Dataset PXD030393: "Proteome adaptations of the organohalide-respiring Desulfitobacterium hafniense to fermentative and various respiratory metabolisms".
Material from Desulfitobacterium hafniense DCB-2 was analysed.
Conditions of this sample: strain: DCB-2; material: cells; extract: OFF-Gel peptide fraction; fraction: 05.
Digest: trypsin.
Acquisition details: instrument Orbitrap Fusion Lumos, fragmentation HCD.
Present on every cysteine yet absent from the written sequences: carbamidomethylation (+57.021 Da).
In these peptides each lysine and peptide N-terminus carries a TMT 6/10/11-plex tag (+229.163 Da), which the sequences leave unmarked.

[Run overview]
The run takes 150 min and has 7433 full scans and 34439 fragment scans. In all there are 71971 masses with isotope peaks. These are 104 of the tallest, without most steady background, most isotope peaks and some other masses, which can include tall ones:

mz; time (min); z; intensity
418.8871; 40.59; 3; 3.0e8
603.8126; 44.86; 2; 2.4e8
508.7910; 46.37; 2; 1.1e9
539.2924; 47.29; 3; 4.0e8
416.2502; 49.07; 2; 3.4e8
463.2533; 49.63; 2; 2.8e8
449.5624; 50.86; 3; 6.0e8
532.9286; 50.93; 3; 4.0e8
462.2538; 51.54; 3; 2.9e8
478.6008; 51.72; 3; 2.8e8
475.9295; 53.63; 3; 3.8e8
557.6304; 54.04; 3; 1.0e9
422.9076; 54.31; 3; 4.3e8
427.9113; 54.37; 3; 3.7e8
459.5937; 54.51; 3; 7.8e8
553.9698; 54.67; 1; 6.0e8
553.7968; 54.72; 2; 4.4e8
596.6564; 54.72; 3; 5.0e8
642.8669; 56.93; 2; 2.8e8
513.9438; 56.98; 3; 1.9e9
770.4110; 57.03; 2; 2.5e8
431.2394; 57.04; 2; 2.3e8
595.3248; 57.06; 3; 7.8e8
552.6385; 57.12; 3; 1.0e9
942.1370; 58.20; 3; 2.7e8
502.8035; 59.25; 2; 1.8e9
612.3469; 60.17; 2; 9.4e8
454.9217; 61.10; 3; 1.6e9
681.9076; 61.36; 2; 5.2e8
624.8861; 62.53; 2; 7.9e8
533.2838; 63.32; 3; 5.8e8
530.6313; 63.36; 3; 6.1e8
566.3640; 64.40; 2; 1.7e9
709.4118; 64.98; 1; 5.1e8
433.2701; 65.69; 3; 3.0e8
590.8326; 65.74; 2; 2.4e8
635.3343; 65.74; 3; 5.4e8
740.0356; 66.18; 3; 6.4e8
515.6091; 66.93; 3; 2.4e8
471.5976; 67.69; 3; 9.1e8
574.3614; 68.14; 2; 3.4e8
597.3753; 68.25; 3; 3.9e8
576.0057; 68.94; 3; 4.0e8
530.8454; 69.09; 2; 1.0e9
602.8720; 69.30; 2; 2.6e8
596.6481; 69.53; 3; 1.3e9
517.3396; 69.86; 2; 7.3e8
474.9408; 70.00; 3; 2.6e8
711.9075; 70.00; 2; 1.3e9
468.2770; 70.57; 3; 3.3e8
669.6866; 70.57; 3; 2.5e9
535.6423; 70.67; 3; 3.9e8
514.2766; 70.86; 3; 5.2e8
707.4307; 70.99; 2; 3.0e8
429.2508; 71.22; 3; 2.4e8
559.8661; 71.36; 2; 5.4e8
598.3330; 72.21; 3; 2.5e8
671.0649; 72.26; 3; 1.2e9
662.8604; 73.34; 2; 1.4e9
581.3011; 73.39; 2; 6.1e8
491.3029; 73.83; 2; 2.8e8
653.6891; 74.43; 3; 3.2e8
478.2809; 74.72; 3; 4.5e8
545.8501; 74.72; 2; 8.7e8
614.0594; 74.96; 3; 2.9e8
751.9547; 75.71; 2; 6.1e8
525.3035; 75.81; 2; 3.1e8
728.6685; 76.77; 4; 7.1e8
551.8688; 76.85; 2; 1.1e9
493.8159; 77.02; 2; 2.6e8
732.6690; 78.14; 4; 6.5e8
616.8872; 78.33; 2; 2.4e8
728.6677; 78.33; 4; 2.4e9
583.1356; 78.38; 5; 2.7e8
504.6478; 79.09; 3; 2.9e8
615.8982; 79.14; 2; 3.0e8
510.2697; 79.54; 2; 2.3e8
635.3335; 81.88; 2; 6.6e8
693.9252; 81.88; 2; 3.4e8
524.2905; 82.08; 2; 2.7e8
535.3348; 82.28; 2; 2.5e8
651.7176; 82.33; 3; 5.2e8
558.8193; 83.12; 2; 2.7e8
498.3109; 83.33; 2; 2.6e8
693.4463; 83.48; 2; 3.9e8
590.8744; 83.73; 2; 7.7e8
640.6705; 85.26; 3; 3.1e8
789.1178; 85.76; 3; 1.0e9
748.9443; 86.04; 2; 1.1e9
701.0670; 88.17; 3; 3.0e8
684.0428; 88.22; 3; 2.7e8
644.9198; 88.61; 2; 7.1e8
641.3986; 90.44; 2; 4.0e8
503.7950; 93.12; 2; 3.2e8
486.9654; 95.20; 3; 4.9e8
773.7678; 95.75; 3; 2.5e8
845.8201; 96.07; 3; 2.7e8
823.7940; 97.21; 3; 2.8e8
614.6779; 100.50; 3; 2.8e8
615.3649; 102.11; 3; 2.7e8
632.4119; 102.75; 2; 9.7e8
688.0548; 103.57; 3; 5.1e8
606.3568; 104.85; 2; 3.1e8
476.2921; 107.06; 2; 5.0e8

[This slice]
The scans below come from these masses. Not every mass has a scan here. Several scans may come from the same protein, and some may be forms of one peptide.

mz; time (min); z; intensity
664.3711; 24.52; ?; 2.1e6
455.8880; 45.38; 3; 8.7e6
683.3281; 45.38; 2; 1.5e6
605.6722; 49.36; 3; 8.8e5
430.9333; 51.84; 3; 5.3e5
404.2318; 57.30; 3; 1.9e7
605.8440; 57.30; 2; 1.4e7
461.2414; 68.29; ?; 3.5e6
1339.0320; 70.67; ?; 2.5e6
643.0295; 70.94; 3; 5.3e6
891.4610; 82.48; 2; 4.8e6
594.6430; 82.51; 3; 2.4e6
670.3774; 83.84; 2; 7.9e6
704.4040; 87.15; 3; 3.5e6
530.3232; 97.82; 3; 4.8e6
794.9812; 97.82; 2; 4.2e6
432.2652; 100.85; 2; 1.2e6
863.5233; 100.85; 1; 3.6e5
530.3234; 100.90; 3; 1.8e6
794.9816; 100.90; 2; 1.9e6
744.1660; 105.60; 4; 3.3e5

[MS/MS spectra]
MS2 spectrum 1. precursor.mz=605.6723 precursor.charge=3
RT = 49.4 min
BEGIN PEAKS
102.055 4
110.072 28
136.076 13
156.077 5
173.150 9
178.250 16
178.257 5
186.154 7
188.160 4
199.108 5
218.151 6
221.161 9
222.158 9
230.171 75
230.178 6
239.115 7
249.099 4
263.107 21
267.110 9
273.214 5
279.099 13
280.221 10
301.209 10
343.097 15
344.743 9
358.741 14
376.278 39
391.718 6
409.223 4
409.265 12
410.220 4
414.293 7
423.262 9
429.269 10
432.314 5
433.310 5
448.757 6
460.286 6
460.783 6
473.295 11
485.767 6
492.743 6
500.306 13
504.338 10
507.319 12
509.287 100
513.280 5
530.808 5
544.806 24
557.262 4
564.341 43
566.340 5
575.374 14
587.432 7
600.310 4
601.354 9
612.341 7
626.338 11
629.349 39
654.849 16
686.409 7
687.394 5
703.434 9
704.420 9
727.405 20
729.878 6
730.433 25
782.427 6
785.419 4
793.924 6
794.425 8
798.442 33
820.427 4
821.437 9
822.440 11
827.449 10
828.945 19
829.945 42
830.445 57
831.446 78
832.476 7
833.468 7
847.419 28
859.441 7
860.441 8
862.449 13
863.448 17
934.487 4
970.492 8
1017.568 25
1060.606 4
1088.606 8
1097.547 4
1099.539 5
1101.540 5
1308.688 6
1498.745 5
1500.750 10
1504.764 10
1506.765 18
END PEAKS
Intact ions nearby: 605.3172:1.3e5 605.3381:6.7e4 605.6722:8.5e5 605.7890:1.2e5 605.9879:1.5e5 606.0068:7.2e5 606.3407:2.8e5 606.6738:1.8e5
Interpreted peaks:
376.278 y1
507.319 y2
564.341 y3
727.405 y4
798.442 y5
970.492 y7
1099.539 y8
587.432 b1
358.741 b2++
423.262 b3++
1017.568 b5
509.287 b5++
1088.606 b6
544.806 b6++
626.338 b7++
1308.688 b8
654.849 b8++
1060.606 a6
102.055 immonium E
136.076 immonium Y
230.171 intact tag
Proposed peptides: {"KEEGDAYGMK": "99%"}

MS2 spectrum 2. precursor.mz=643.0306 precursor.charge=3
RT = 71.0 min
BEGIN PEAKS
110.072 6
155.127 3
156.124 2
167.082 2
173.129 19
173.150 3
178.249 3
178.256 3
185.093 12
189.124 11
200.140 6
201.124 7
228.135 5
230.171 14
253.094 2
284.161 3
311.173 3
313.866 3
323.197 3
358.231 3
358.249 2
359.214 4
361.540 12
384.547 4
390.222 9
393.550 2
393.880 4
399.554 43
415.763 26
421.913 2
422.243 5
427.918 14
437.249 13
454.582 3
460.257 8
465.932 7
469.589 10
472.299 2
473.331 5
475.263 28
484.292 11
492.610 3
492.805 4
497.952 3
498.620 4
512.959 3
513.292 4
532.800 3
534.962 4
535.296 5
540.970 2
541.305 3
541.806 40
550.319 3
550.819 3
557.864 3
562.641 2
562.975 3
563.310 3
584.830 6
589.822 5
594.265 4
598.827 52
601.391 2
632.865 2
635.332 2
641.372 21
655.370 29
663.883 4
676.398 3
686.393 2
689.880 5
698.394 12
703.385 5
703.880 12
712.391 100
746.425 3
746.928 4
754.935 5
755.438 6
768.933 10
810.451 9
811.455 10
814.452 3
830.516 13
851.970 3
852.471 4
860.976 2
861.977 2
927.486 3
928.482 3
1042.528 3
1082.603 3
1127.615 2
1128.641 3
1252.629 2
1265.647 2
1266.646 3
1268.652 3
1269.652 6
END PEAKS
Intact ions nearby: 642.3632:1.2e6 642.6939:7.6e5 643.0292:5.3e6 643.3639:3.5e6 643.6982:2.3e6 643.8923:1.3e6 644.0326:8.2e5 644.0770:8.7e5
Interpreted peaks:
189.124 y2
358.231 b1
358.249 b2++
830.516 b3
415.763 b3++
484.292 b4++
1082.603 b5
541.806 b5++
598.827 b6++
655.370 b7++
712.391 b8++
768.933 b9++
532.800 b5-H2O++
589.822 b6-H2O++
703.385 b8-H2O++
703.880 b8-NH3++
810.451 b10-H2O++
860.976 b11-H2O++
173.129 internal-TV-CO
200.140 internal-NL-CO
201.124 internal-TV
228.135 internal-NL
253.094 internal-DH
110.072 immonium H
230.171 intact tag
Proposed peptides: {"QKDHDNLNITTVA": "99%"}

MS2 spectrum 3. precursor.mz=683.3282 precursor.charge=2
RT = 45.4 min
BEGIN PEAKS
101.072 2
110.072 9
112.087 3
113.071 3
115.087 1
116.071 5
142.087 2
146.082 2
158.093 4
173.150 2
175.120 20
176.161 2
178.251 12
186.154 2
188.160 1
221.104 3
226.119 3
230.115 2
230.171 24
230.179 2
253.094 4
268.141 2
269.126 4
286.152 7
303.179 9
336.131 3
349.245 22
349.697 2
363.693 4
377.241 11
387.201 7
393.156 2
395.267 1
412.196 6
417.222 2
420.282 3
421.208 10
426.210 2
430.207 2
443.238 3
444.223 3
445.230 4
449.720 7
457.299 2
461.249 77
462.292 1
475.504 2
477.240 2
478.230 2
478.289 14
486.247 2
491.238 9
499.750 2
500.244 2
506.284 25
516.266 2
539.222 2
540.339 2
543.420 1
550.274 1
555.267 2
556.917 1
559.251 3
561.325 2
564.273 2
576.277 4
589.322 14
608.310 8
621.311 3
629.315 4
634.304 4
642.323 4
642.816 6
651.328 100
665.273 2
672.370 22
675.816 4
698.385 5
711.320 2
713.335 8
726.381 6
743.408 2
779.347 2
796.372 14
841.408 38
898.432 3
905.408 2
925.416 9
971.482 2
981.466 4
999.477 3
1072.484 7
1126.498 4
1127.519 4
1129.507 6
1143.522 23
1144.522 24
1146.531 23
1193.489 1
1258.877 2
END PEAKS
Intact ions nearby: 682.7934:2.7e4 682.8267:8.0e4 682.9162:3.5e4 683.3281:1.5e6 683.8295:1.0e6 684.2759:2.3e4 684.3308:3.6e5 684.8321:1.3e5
Interpreted peaks:
175.120 y1
303.179 y2
461.249 y4
576.277 y5
713.335 y6
377.241 b1
506.284 b2
905.408 b5
158.093 y1-NH3
286.152 y2-NH3
387.201 y3-NH3
443.238 y4-H2O
444.223 y4-NH3
559.251 y5-NH3
796.372 y7-CH4SO
925.416 y8-CH4SO
589.322 b3-CH4SO
726.381 b4-CH4SO
841.408 b5-CH4SO
898.432 b6-CH4SO
999.477 b7-CH4SO
349.245 a1
478.289 a2
651.328 precursor-CH4SO++
101.072 immonium Q
110.072 immonium H
112.087 immonium R-NH3
230.171 intact tag
Proposed peptides: {"FEM(+15.99)HDGTQR": "99%"}

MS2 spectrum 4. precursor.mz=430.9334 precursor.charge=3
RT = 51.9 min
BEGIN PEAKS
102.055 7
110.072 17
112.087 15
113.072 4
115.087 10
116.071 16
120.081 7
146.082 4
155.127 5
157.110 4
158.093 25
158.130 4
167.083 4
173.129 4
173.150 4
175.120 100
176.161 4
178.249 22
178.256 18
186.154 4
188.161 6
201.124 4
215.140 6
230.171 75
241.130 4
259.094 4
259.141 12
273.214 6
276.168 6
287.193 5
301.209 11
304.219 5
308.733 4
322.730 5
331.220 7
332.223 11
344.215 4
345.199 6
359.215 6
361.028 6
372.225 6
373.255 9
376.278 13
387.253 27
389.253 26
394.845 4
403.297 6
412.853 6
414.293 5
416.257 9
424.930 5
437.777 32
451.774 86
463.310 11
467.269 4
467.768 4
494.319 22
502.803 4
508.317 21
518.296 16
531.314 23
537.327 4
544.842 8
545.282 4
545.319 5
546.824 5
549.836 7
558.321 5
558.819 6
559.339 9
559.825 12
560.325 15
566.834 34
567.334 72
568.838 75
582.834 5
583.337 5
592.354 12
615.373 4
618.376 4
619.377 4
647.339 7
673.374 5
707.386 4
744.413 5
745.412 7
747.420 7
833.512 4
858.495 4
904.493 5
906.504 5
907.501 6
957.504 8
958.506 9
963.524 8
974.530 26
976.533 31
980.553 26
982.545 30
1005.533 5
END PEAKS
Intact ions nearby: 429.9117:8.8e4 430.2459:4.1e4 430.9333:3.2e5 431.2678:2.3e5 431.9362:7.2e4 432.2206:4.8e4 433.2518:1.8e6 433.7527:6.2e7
Interpreted peaks:
175.120 y1
276.168 y2
389.253 y3
518.296 y4
647.339 y5
502.803 y6++
287.193 b1
322.730 b2++
387.253 b3++
451.774 b4++
508.317 b5++
157.110 y1-H2O
158.093 y1-NH3
259.141 y2-NH3
372.225 y3-NH3
549.836 b6-H2O++
424.930 precursor-H2O+++
102.055 immonium E
112.087 immonium R-NH3
230.171 intact tag
Proposed peptides: {"GKEELTR": "99%"}

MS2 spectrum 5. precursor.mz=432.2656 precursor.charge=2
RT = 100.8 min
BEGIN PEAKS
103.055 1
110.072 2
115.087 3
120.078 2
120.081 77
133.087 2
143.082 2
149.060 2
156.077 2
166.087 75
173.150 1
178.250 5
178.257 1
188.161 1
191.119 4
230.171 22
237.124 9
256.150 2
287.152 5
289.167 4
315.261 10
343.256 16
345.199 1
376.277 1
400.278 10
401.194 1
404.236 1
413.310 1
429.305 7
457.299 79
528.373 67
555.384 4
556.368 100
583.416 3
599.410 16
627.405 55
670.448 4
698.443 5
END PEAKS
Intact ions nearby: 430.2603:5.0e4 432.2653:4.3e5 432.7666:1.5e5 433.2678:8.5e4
Interpreted peaks:
166.087 y1
237.124 y2
343.256 b1
400.278 b2
457.299 b3
556.368 b4
627.405 b5
698.443 b6
315.261 a1
429.305 a3
528.373 a4
599.410 a5
670.448 a6
115.087 internal-AA-CO
143.082 internal-AA
120.081 immonium F
230.171 intact tag
Proposed peptides: {"LGGVAAF": "99%"}

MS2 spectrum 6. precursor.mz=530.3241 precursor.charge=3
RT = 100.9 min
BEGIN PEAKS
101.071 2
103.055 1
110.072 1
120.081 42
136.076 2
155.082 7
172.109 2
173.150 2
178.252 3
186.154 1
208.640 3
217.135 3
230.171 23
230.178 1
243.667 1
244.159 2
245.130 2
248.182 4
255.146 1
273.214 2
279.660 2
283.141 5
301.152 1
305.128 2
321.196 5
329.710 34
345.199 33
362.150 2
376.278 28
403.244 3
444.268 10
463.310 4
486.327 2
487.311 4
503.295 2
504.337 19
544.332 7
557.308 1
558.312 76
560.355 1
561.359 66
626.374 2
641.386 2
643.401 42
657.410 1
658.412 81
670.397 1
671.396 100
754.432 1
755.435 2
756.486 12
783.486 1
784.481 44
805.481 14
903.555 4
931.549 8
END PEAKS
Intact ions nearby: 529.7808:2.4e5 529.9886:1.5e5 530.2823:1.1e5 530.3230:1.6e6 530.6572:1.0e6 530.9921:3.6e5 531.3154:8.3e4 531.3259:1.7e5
Interpreted peaks:
376.278 y1
504.337 y2
561.359 y3
658.412 y4
329.710 y4++
805.481 y5
403.244 y5++
345.199 b1
444.268 b2
558.312 b3
671.396 b4
784.481 b5
931.549 b6
486.327 y2-H2O
487.311 y2-NH3
244.159 y2-NH3++
544.332 y3-NH3
641.386 y4-NH3
321.196 y4-NH3++
643.401 a4
756.486 a5
903.555 a6
155.082 internal-PG
217.135 internal-FP-CO
245.130 internal-FP
283.141 internal-PGQ
101.071 immonium Q
120.081 immonium F
230.171 intact tag
Proposed peptides: {"N(+0.98)VNLIFPGQK": "99%"}

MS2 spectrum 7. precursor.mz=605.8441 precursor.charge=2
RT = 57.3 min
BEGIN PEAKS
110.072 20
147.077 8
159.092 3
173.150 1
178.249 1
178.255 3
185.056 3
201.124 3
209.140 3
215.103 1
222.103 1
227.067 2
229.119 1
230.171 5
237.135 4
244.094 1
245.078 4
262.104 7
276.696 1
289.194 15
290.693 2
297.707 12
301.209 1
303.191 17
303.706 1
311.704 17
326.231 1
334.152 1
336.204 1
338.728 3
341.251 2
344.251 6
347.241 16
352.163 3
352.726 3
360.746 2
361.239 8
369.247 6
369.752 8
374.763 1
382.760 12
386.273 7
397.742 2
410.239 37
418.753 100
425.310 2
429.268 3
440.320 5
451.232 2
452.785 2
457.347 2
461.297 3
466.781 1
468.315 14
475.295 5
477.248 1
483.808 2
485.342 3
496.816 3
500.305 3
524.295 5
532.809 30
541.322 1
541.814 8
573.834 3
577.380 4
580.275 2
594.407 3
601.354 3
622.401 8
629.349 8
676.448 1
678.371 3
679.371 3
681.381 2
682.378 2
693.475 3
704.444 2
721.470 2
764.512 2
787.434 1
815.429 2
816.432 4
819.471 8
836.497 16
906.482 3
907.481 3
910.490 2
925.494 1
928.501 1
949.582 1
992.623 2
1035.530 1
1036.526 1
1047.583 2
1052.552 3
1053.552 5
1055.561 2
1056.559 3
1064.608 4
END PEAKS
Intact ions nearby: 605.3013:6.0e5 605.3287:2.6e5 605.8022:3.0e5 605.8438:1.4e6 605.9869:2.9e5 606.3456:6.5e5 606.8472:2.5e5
Interpreted peaks:
147.077 y1
262.104 y2
386.273 b1
485.342 b2
622.401 b3
721.470 b4
361.239 b4++
836.497 b5
418.753 b5++
949.582 b6
475.295 b6++
1064.608 b7
532.809 b7++
244.094 y2-H2O
245.078 y2-NH3
468.315 b2-NH3
704.444 b4-NH3
352.726 b4-NH3++
819.471 b5-NH3
410.239 b5-NH3++
466.781 b6-NH3++
1047.583 b7-NH3
524.295 b7-NH3++
457.347 a2
594.407 a3
693.475 a4
201.124 internal-DI-CO
209.140 internal-VH-CO
215.103 internal-VD
229.119 internal-DI
237.135 internal-VH
336.204 internal-VHV
352.163 internal-HVD
451.232 internal-VHVD
110.072 immonium H
230.171 intact tag
Proposed peptides: {"RVHVDIDQ": "99%"}

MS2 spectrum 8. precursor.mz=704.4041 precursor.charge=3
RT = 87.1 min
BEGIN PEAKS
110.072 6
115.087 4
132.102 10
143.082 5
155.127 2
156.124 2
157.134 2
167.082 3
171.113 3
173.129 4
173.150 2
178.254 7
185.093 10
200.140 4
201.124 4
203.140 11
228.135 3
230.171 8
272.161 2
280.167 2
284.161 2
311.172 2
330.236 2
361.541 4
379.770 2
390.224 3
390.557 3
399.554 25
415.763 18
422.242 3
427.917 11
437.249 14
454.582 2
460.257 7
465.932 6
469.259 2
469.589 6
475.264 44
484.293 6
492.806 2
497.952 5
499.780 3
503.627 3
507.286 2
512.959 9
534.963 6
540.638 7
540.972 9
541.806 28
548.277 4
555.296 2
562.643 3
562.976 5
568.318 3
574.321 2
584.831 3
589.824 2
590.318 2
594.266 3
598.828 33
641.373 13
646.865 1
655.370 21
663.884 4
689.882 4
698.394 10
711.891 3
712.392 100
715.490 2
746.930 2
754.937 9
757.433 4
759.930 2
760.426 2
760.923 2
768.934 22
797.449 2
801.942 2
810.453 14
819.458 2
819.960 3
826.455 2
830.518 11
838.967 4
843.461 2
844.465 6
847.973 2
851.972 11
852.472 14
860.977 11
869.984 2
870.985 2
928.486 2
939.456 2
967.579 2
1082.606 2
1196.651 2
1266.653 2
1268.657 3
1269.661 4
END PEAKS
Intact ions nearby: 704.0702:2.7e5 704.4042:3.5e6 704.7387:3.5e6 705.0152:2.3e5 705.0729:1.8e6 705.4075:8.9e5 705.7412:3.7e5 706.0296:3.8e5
Compared with scan 2, the neutral mass is about 184.12 Da heavier. The peaks in common include that scan's b3++, b4++, b5, b5++, b6++, b7++, b8++ and b9++.
Interpreted peaks:
132.102 y1
203.140 y2
715.490 b2
830.518 b3
415.763 b3++
967.579 b4
484.293 b4++
1082.606 b5
541.806 b5++
1196.651 b6
598.828 b6++
655.370 b7++
712.392 b8++
768.934 b9++
819.458 b10++
869.984 b11++
589.824 b6-H2O++
590.318 b6-NH3++
759.930 b9-H2O++
760.426 b9-NH3++
810.453 b10-H2O++
860.977 b11-H2O++
330.236 a1
698.394 precursor-H2O+++
115.087 internal-AA-CO
143.082 internal-AA
171.113 internal-VA
173.129 internal-TV-CO
200.140 internal-NL-CO
201.124 internal-TV
228.135 internal-NL
272.161 internal-TVA
110.072 immonium H
230.171 intact tag
760.923 b9-NH3++ isotope
819.960 b10++ isotope
Proposed peptides: {"QKDHDNLNITTVAAL": "99%"}

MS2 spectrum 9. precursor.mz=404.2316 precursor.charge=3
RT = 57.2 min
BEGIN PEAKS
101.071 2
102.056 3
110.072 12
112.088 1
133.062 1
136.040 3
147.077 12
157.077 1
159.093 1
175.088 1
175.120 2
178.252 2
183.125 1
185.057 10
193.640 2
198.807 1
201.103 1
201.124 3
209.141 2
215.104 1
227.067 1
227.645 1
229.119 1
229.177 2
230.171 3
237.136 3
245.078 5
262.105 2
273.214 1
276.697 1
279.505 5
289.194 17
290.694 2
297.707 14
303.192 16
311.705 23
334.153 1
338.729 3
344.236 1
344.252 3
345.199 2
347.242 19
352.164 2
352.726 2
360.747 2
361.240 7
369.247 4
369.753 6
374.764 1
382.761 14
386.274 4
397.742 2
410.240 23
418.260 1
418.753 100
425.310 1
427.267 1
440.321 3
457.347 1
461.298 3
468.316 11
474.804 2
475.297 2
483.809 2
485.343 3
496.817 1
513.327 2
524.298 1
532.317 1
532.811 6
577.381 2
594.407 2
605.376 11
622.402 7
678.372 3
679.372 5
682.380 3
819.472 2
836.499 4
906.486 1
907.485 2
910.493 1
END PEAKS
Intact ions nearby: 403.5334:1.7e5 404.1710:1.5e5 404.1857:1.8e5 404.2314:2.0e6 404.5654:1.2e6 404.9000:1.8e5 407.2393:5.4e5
Same neutral mass as scan 7, in a different charge state and at about the same time. Shared peaks include scan 7's b3, b4++, b5, b5++, b6++, b7++, y1 and y2.
Interpreted peaks:
147.077 y1
262.105 y2
386.274 b1
193.640 b1++
485.343 b2
622.402 b3
311.705 b3++
361.240 b4++
836.499 b5
418.753 b5++
475.297 b6++
532.811 b7++
245.078 y2-NH3
468.316 b2-NH3
605.376 b3-NH3
303.192 b3-NH3++
352.726 b4-NH3++
819.472 b5-NH3
410.240 b5-NH3++
524.298 b7-NH3++
457.347 a2
594.407 a3
201.124 internal-DI-CO
209.141 internal-VH-CO
215.104 internal-VD
229.119 internal-DI
237.136 internal-VH
352.164 internal-HVD
101.071 immonium Q
110.072 immonium H
112.088 immonium R-NH3
230.171 intact tag
Proposed peptides: {"RVHVDIDQ": "99%"}

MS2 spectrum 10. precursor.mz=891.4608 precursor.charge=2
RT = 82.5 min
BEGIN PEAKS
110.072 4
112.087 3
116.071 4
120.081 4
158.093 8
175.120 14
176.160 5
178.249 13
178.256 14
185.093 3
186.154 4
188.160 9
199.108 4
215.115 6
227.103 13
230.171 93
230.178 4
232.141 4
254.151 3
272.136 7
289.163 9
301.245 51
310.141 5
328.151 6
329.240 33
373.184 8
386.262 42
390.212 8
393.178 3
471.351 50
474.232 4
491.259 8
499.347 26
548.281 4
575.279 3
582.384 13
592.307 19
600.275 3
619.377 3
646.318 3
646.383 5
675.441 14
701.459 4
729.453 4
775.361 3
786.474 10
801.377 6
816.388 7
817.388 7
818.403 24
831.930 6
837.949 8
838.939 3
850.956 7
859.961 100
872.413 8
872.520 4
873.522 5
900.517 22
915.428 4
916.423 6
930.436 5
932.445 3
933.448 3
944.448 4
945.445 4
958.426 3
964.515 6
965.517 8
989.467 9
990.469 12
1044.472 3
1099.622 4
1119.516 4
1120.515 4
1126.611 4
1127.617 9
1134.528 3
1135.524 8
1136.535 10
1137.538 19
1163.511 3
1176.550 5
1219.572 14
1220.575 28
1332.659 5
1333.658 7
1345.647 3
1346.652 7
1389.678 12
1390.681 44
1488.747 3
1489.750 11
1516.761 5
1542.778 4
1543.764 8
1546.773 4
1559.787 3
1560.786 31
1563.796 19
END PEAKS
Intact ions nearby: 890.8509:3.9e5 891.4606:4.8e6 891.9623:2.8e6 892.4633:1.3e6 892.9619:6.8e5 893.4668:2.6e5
Interpreted peaks:
175.120 y1
232.141 y2
289.163 y3
390.212 y4
491.259 y5
592.307 y6
818.403 y8
932.445 y9
989.467 y10
1136.535 y11
329.240 b1
386.262 b2
499.347 b3
646.383 b4
964.515 b7
158.093 y1-NH3
215.115 y2-NH3
272.136 y3-NH3
373.184 y4-NH3
474.232 y5-NH3
575.279 y6-NH3
801.377 y8-NH3
915.428 y9-NH3
1119.516 y11-NH3
1219.572 y12-CH4SO
1332.659 y13-CH4SO
1389.678 y14-CH4SO
582.384 b4-CH4SO
729.453 b5-CH4SO
786.474 b6-CH4SO
900.517 b7-CH4SO
1126.611 b9-CH4SO
301.245 a1
471.351 a3
310.141 internal-PET-H2O
328.151 internal-PET
112.087 immonium R-NH3
120.081 immonium F
230.171 intact tag
933.448 y9 isotope
1120.515 y11-NH3 isotope
1333.658 y13-CH4SO isotope
Proposed peptides: {"VGIM(+15.99)FGNPETTTGGR": "99%"}

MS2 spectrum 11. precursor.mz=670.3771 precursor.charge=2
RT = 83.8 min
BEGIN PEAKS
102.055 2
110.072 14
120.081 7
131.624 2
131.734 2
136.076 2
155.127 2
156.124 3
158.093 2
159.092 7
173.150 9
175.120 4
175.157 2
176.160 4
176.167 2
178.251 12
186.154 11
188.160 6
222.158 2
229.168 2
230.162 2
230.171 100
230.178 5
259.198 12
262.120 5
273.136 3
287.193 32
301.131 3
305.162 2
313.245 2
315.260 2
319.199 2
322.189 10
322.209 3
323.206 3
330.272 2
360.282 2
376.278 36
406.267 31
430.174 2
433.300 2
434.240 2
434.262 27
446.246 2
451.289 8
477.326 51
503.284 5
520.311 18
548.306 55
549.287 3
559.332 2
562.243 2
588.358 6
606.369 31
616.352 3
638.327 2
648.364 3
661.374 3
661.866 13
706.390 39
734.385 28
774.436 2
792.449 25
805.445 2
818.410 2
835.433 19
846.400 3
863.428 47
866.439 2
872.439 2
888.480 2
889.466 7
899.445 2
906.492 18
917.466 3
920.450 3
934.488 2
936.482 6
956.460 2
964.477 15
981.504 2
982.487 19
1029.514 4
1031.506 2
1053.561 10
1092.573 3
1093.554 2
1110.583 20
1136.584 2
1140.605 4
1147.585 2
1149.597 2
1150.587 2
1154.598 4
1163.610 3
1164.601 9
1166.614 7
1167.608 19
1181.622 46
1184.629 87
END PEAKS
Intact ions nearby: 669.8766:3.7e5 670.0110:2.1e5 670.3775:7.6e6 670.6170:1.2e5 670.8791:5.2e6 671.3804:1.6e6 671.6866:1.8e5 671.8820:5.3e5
Interpreted peaks:
376.278 y1
477.326 y2
606.369 y3
792.449 y4
906.492 y5
1053.561 y6
287.193 b1
434.262 b2
548.306 b3
734.385 b4
863.428 b5
964.477 b6
588.358 y3-H2O
774.436 y4-H2O
888.480 y5-H2O
889.466 y5-NH3
846.400 b5-NH3
259.198 a1
406.267 a2
520.311 a3
706.390 a4
835.433 a5
936.482 a6
661.374 precursor-H2O++
661.866 precursor-NH3++
262.120 internal-FN
273.136 internal-NW-CO
301.131 internal-NW
430.174 internal-NWE
102.055 immonium E
120.081 immonium F
159.092 immonium W
230.171 intact tag
Proposed peptides: {"GFNWETK": "99%"}

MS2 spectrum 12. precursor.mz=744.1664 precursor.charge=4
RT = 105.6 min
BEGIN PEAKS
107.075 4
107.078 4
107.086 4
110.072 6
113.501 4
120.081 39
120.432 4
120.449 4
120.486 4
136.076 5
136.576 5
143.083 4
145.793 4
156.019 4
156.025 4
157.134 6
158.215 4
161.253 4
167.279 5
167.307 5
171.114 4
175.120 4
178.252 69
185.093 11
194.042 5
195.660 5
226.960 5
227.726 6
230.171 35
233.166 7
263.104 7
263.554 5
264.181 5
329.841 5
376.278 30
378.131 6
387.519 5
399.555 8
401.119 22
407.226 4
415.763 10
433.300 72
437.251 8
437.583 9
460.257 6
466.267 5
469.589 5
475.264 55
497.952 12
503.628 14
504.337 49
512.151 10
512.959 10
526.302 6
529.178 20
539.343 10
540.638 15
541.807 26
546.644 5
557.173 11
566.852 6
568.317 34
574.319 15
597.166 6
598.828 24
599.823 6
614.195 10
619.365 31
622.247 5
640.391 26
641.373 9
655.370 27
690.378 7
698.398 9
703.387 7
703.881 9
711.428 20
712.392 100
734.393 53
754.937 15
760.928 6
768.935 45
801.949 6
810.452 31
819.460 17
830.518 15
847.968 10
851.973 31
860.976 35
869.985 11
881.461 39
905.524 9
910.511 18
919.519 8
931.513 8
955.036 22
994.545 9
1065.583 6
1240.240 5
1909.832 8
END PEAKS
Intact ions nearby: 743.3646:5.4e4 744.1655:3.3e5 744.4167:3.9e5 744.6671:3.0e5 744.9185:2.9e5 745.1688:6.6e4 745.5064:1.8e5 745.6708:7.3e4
Against scan 8, the neutral mass is about 862.45 Da heavier. The peaks in common include that scan's b3++, b5++, b6++, b7++, b8++, b9++, b10++ and b11++. Moved by the same mass: scan 8's y1 to 994.545 (y7 here), y2 to 1065.583 (y8 here).
Interpreted peaks:
376.278 y1
433.300 y2
504.337 y3
619.365 y4
734.393 y5
881.461 y6
994.545 y7
1065.583 y8
830.518 b3
415.763 b3++
541.807 b5++
598.828 b6++
399.555 b6+++
655.370 b7++
437.251 b7+++
712.392 b8++
475.264 b8+++
768.935 b9++
512.959 b9+++
819.460 b10++
546.644 b10+++
869.985 b11++
919.519 b12++
955.036 b13++
698.398 b15+++
703.387 b8-H2O++
703.881 b8-NH3++
810.452 b10-H2O++
860.976 b11-H2O++
910.511 b12-H2O++
143.083 internal-AA
171.114 internal-VA
263.104 internal-FD
378.131 internal-FDD
110.072 immonium H
120.081 immonium F
230.171 intact tag
437.583 b7+++ isotope
Proposed peptides: {"QKDHDNLNITTVAALFDDAGK": "99%"}

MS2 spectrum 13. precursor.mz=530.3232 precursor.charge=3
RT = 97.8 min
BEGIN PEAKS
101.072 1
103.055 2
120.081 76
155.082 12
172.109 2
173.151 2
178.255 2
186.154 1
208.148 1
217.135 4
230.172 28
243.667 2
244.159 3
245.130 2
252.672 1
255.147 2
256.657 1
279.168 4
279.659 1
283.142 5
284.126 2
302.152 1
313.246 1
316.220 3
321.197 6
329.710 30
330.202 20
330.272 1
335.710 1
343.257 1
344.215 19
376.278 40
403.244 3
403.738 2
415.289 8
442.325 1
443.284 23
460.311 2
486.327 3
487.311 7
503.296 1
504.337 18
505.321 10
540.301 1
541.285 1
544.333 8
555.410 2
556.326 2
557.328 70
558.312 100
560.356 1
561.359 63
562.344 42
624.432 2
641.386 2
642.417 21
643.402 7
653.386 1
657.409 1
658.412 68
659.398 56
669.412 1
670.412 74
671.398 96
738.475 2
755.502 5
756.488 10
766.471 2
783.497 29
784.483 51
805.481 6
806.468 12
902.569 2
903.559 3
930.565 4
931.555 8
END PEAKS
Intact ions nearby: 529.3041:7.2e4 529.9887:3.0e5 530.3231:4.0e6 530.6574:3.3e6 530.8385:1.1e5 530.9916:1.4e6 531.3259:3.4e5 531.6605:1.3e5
Same precursor as scan 6, but 3 min earlier. A modification may sit on another residue here, which would move the fragments between the two sites. Shared peaks include scan 6's b6, y1, y2, y3, y4, y4++, y5 and y5++.
Interpreted peaks:
376.278 y1
504.337 y2
252.672 y2++
561.359 y3
658.412 y4
329.710 y4++
805.481 y5
403.244 y5++
344.215 b1
443.284 b2
558.312 b3
671.398 b4
784.483 b5
931.555 b6
486.327 y2-H2O
487.311 y2-NH3
244.159 y2-NH3++
544.333 y3-NH3
641.386 y4-NH3
321.197 y4-NH3++
540.301 b3-H2O
541.285 b3-NH3
653.386 b4-H2O
766.471 b5-H2O
316.220 a1
415.289 a2
643.402 a4
756.488 a5
903.559 a6
155.082 internal-PG
217.135 internal-FP-CO
245.130 internal-FP
283.142 internal-PGQ
302.152 internal-FPG
101.072 immonium Q
120.081 immonium F
230.172 intact tag
Proposed peptides: {"NVN(+0.98)LIFPGQK": "85%"}

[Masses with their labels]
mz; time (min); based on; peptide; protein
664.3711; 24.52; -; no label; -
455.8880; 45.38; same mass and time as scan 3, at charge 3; FEM(+15.99)HDGTQR; Flagellar protein FlaG protein (B8FTV5)
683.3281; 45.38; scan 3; FEM(+15.99)HDGTQR; Flagellar protein FlaG protein (B8FTV5)
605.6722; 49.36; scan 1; KEEGDAYGMK; Peptidoglycan-binding LysM (B8FSR2)
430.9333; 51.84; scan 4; GKEELTR; Flagellar protein FlaG protein (B8FTV5)
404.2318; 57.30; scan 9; RVHVDIDQ; khpA
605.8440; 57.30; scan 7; RVHVDIDQ; khpA
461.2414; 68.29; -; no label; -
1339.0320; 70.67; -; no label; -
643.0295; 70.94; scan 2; QKDHDNLNITTVA; Peptidoglycan-binding LysM (B8FSR2)
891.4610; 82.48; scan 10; VGIM(+15.99)FGNPETTTGGR; recA
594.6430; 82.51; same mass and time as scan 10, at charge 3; VGIM(+15.99)FGNPETTTGGR; recA
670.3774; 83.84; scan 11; GFNWETK; Peptidoglycan-binding LysM (B8FSR2)
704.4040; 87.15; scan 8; QKDHDNLNITTVAAL; Peptidoglycan-binding LysM (B8FSR2)
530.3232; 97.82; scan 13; NVN(+0.98)LIFPGQK; Peptidoglycan-binding LysM (B8FSR2)
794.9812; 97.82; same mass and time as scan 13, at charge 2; NVN(+0.98)LIFPGQK; Peptidoglycan-binding LysM (B8FSR2)
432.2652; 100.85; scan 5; LGGVAAF; recA
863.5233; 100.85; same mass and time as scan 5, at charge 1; LGGVAAF; recA
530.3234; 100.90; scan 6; N(+0.98)VNLIFPGQK; Peptidoglycan-binding LysM (B8FSR2)
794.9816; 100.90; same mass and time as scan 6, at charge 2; N(+0.98)VNLIFPGQK; Peptidoglycan-binding LysM (B8FSR2)
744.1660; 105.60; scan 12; QKDHDNLNITTVAALFDDAGK; Peptidoglycan-binding LysM (B8FSR2)

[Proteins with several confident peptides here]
- Scans 1, 2, 6, 8, 11, 12 and 13: 6 peptides of Peptidoglycan-binding LysM (Dhaf_2242, B8FSR2). These scans cover residues 101-110, 158-178 and 215-231 of its 334 residues.
- Scans 3 and 4: 2 peptides of Flagellar protein FlaG protein (Dhaf_4190, B8FTV5). These scans cover residues 56-62 and 85-93 of its 134 residues.
- Scans 5 and 10: 2 peptides of Protein RecA (recA, B8G068). These scans cover residues 87-93 and 200-214 of its 346 residues.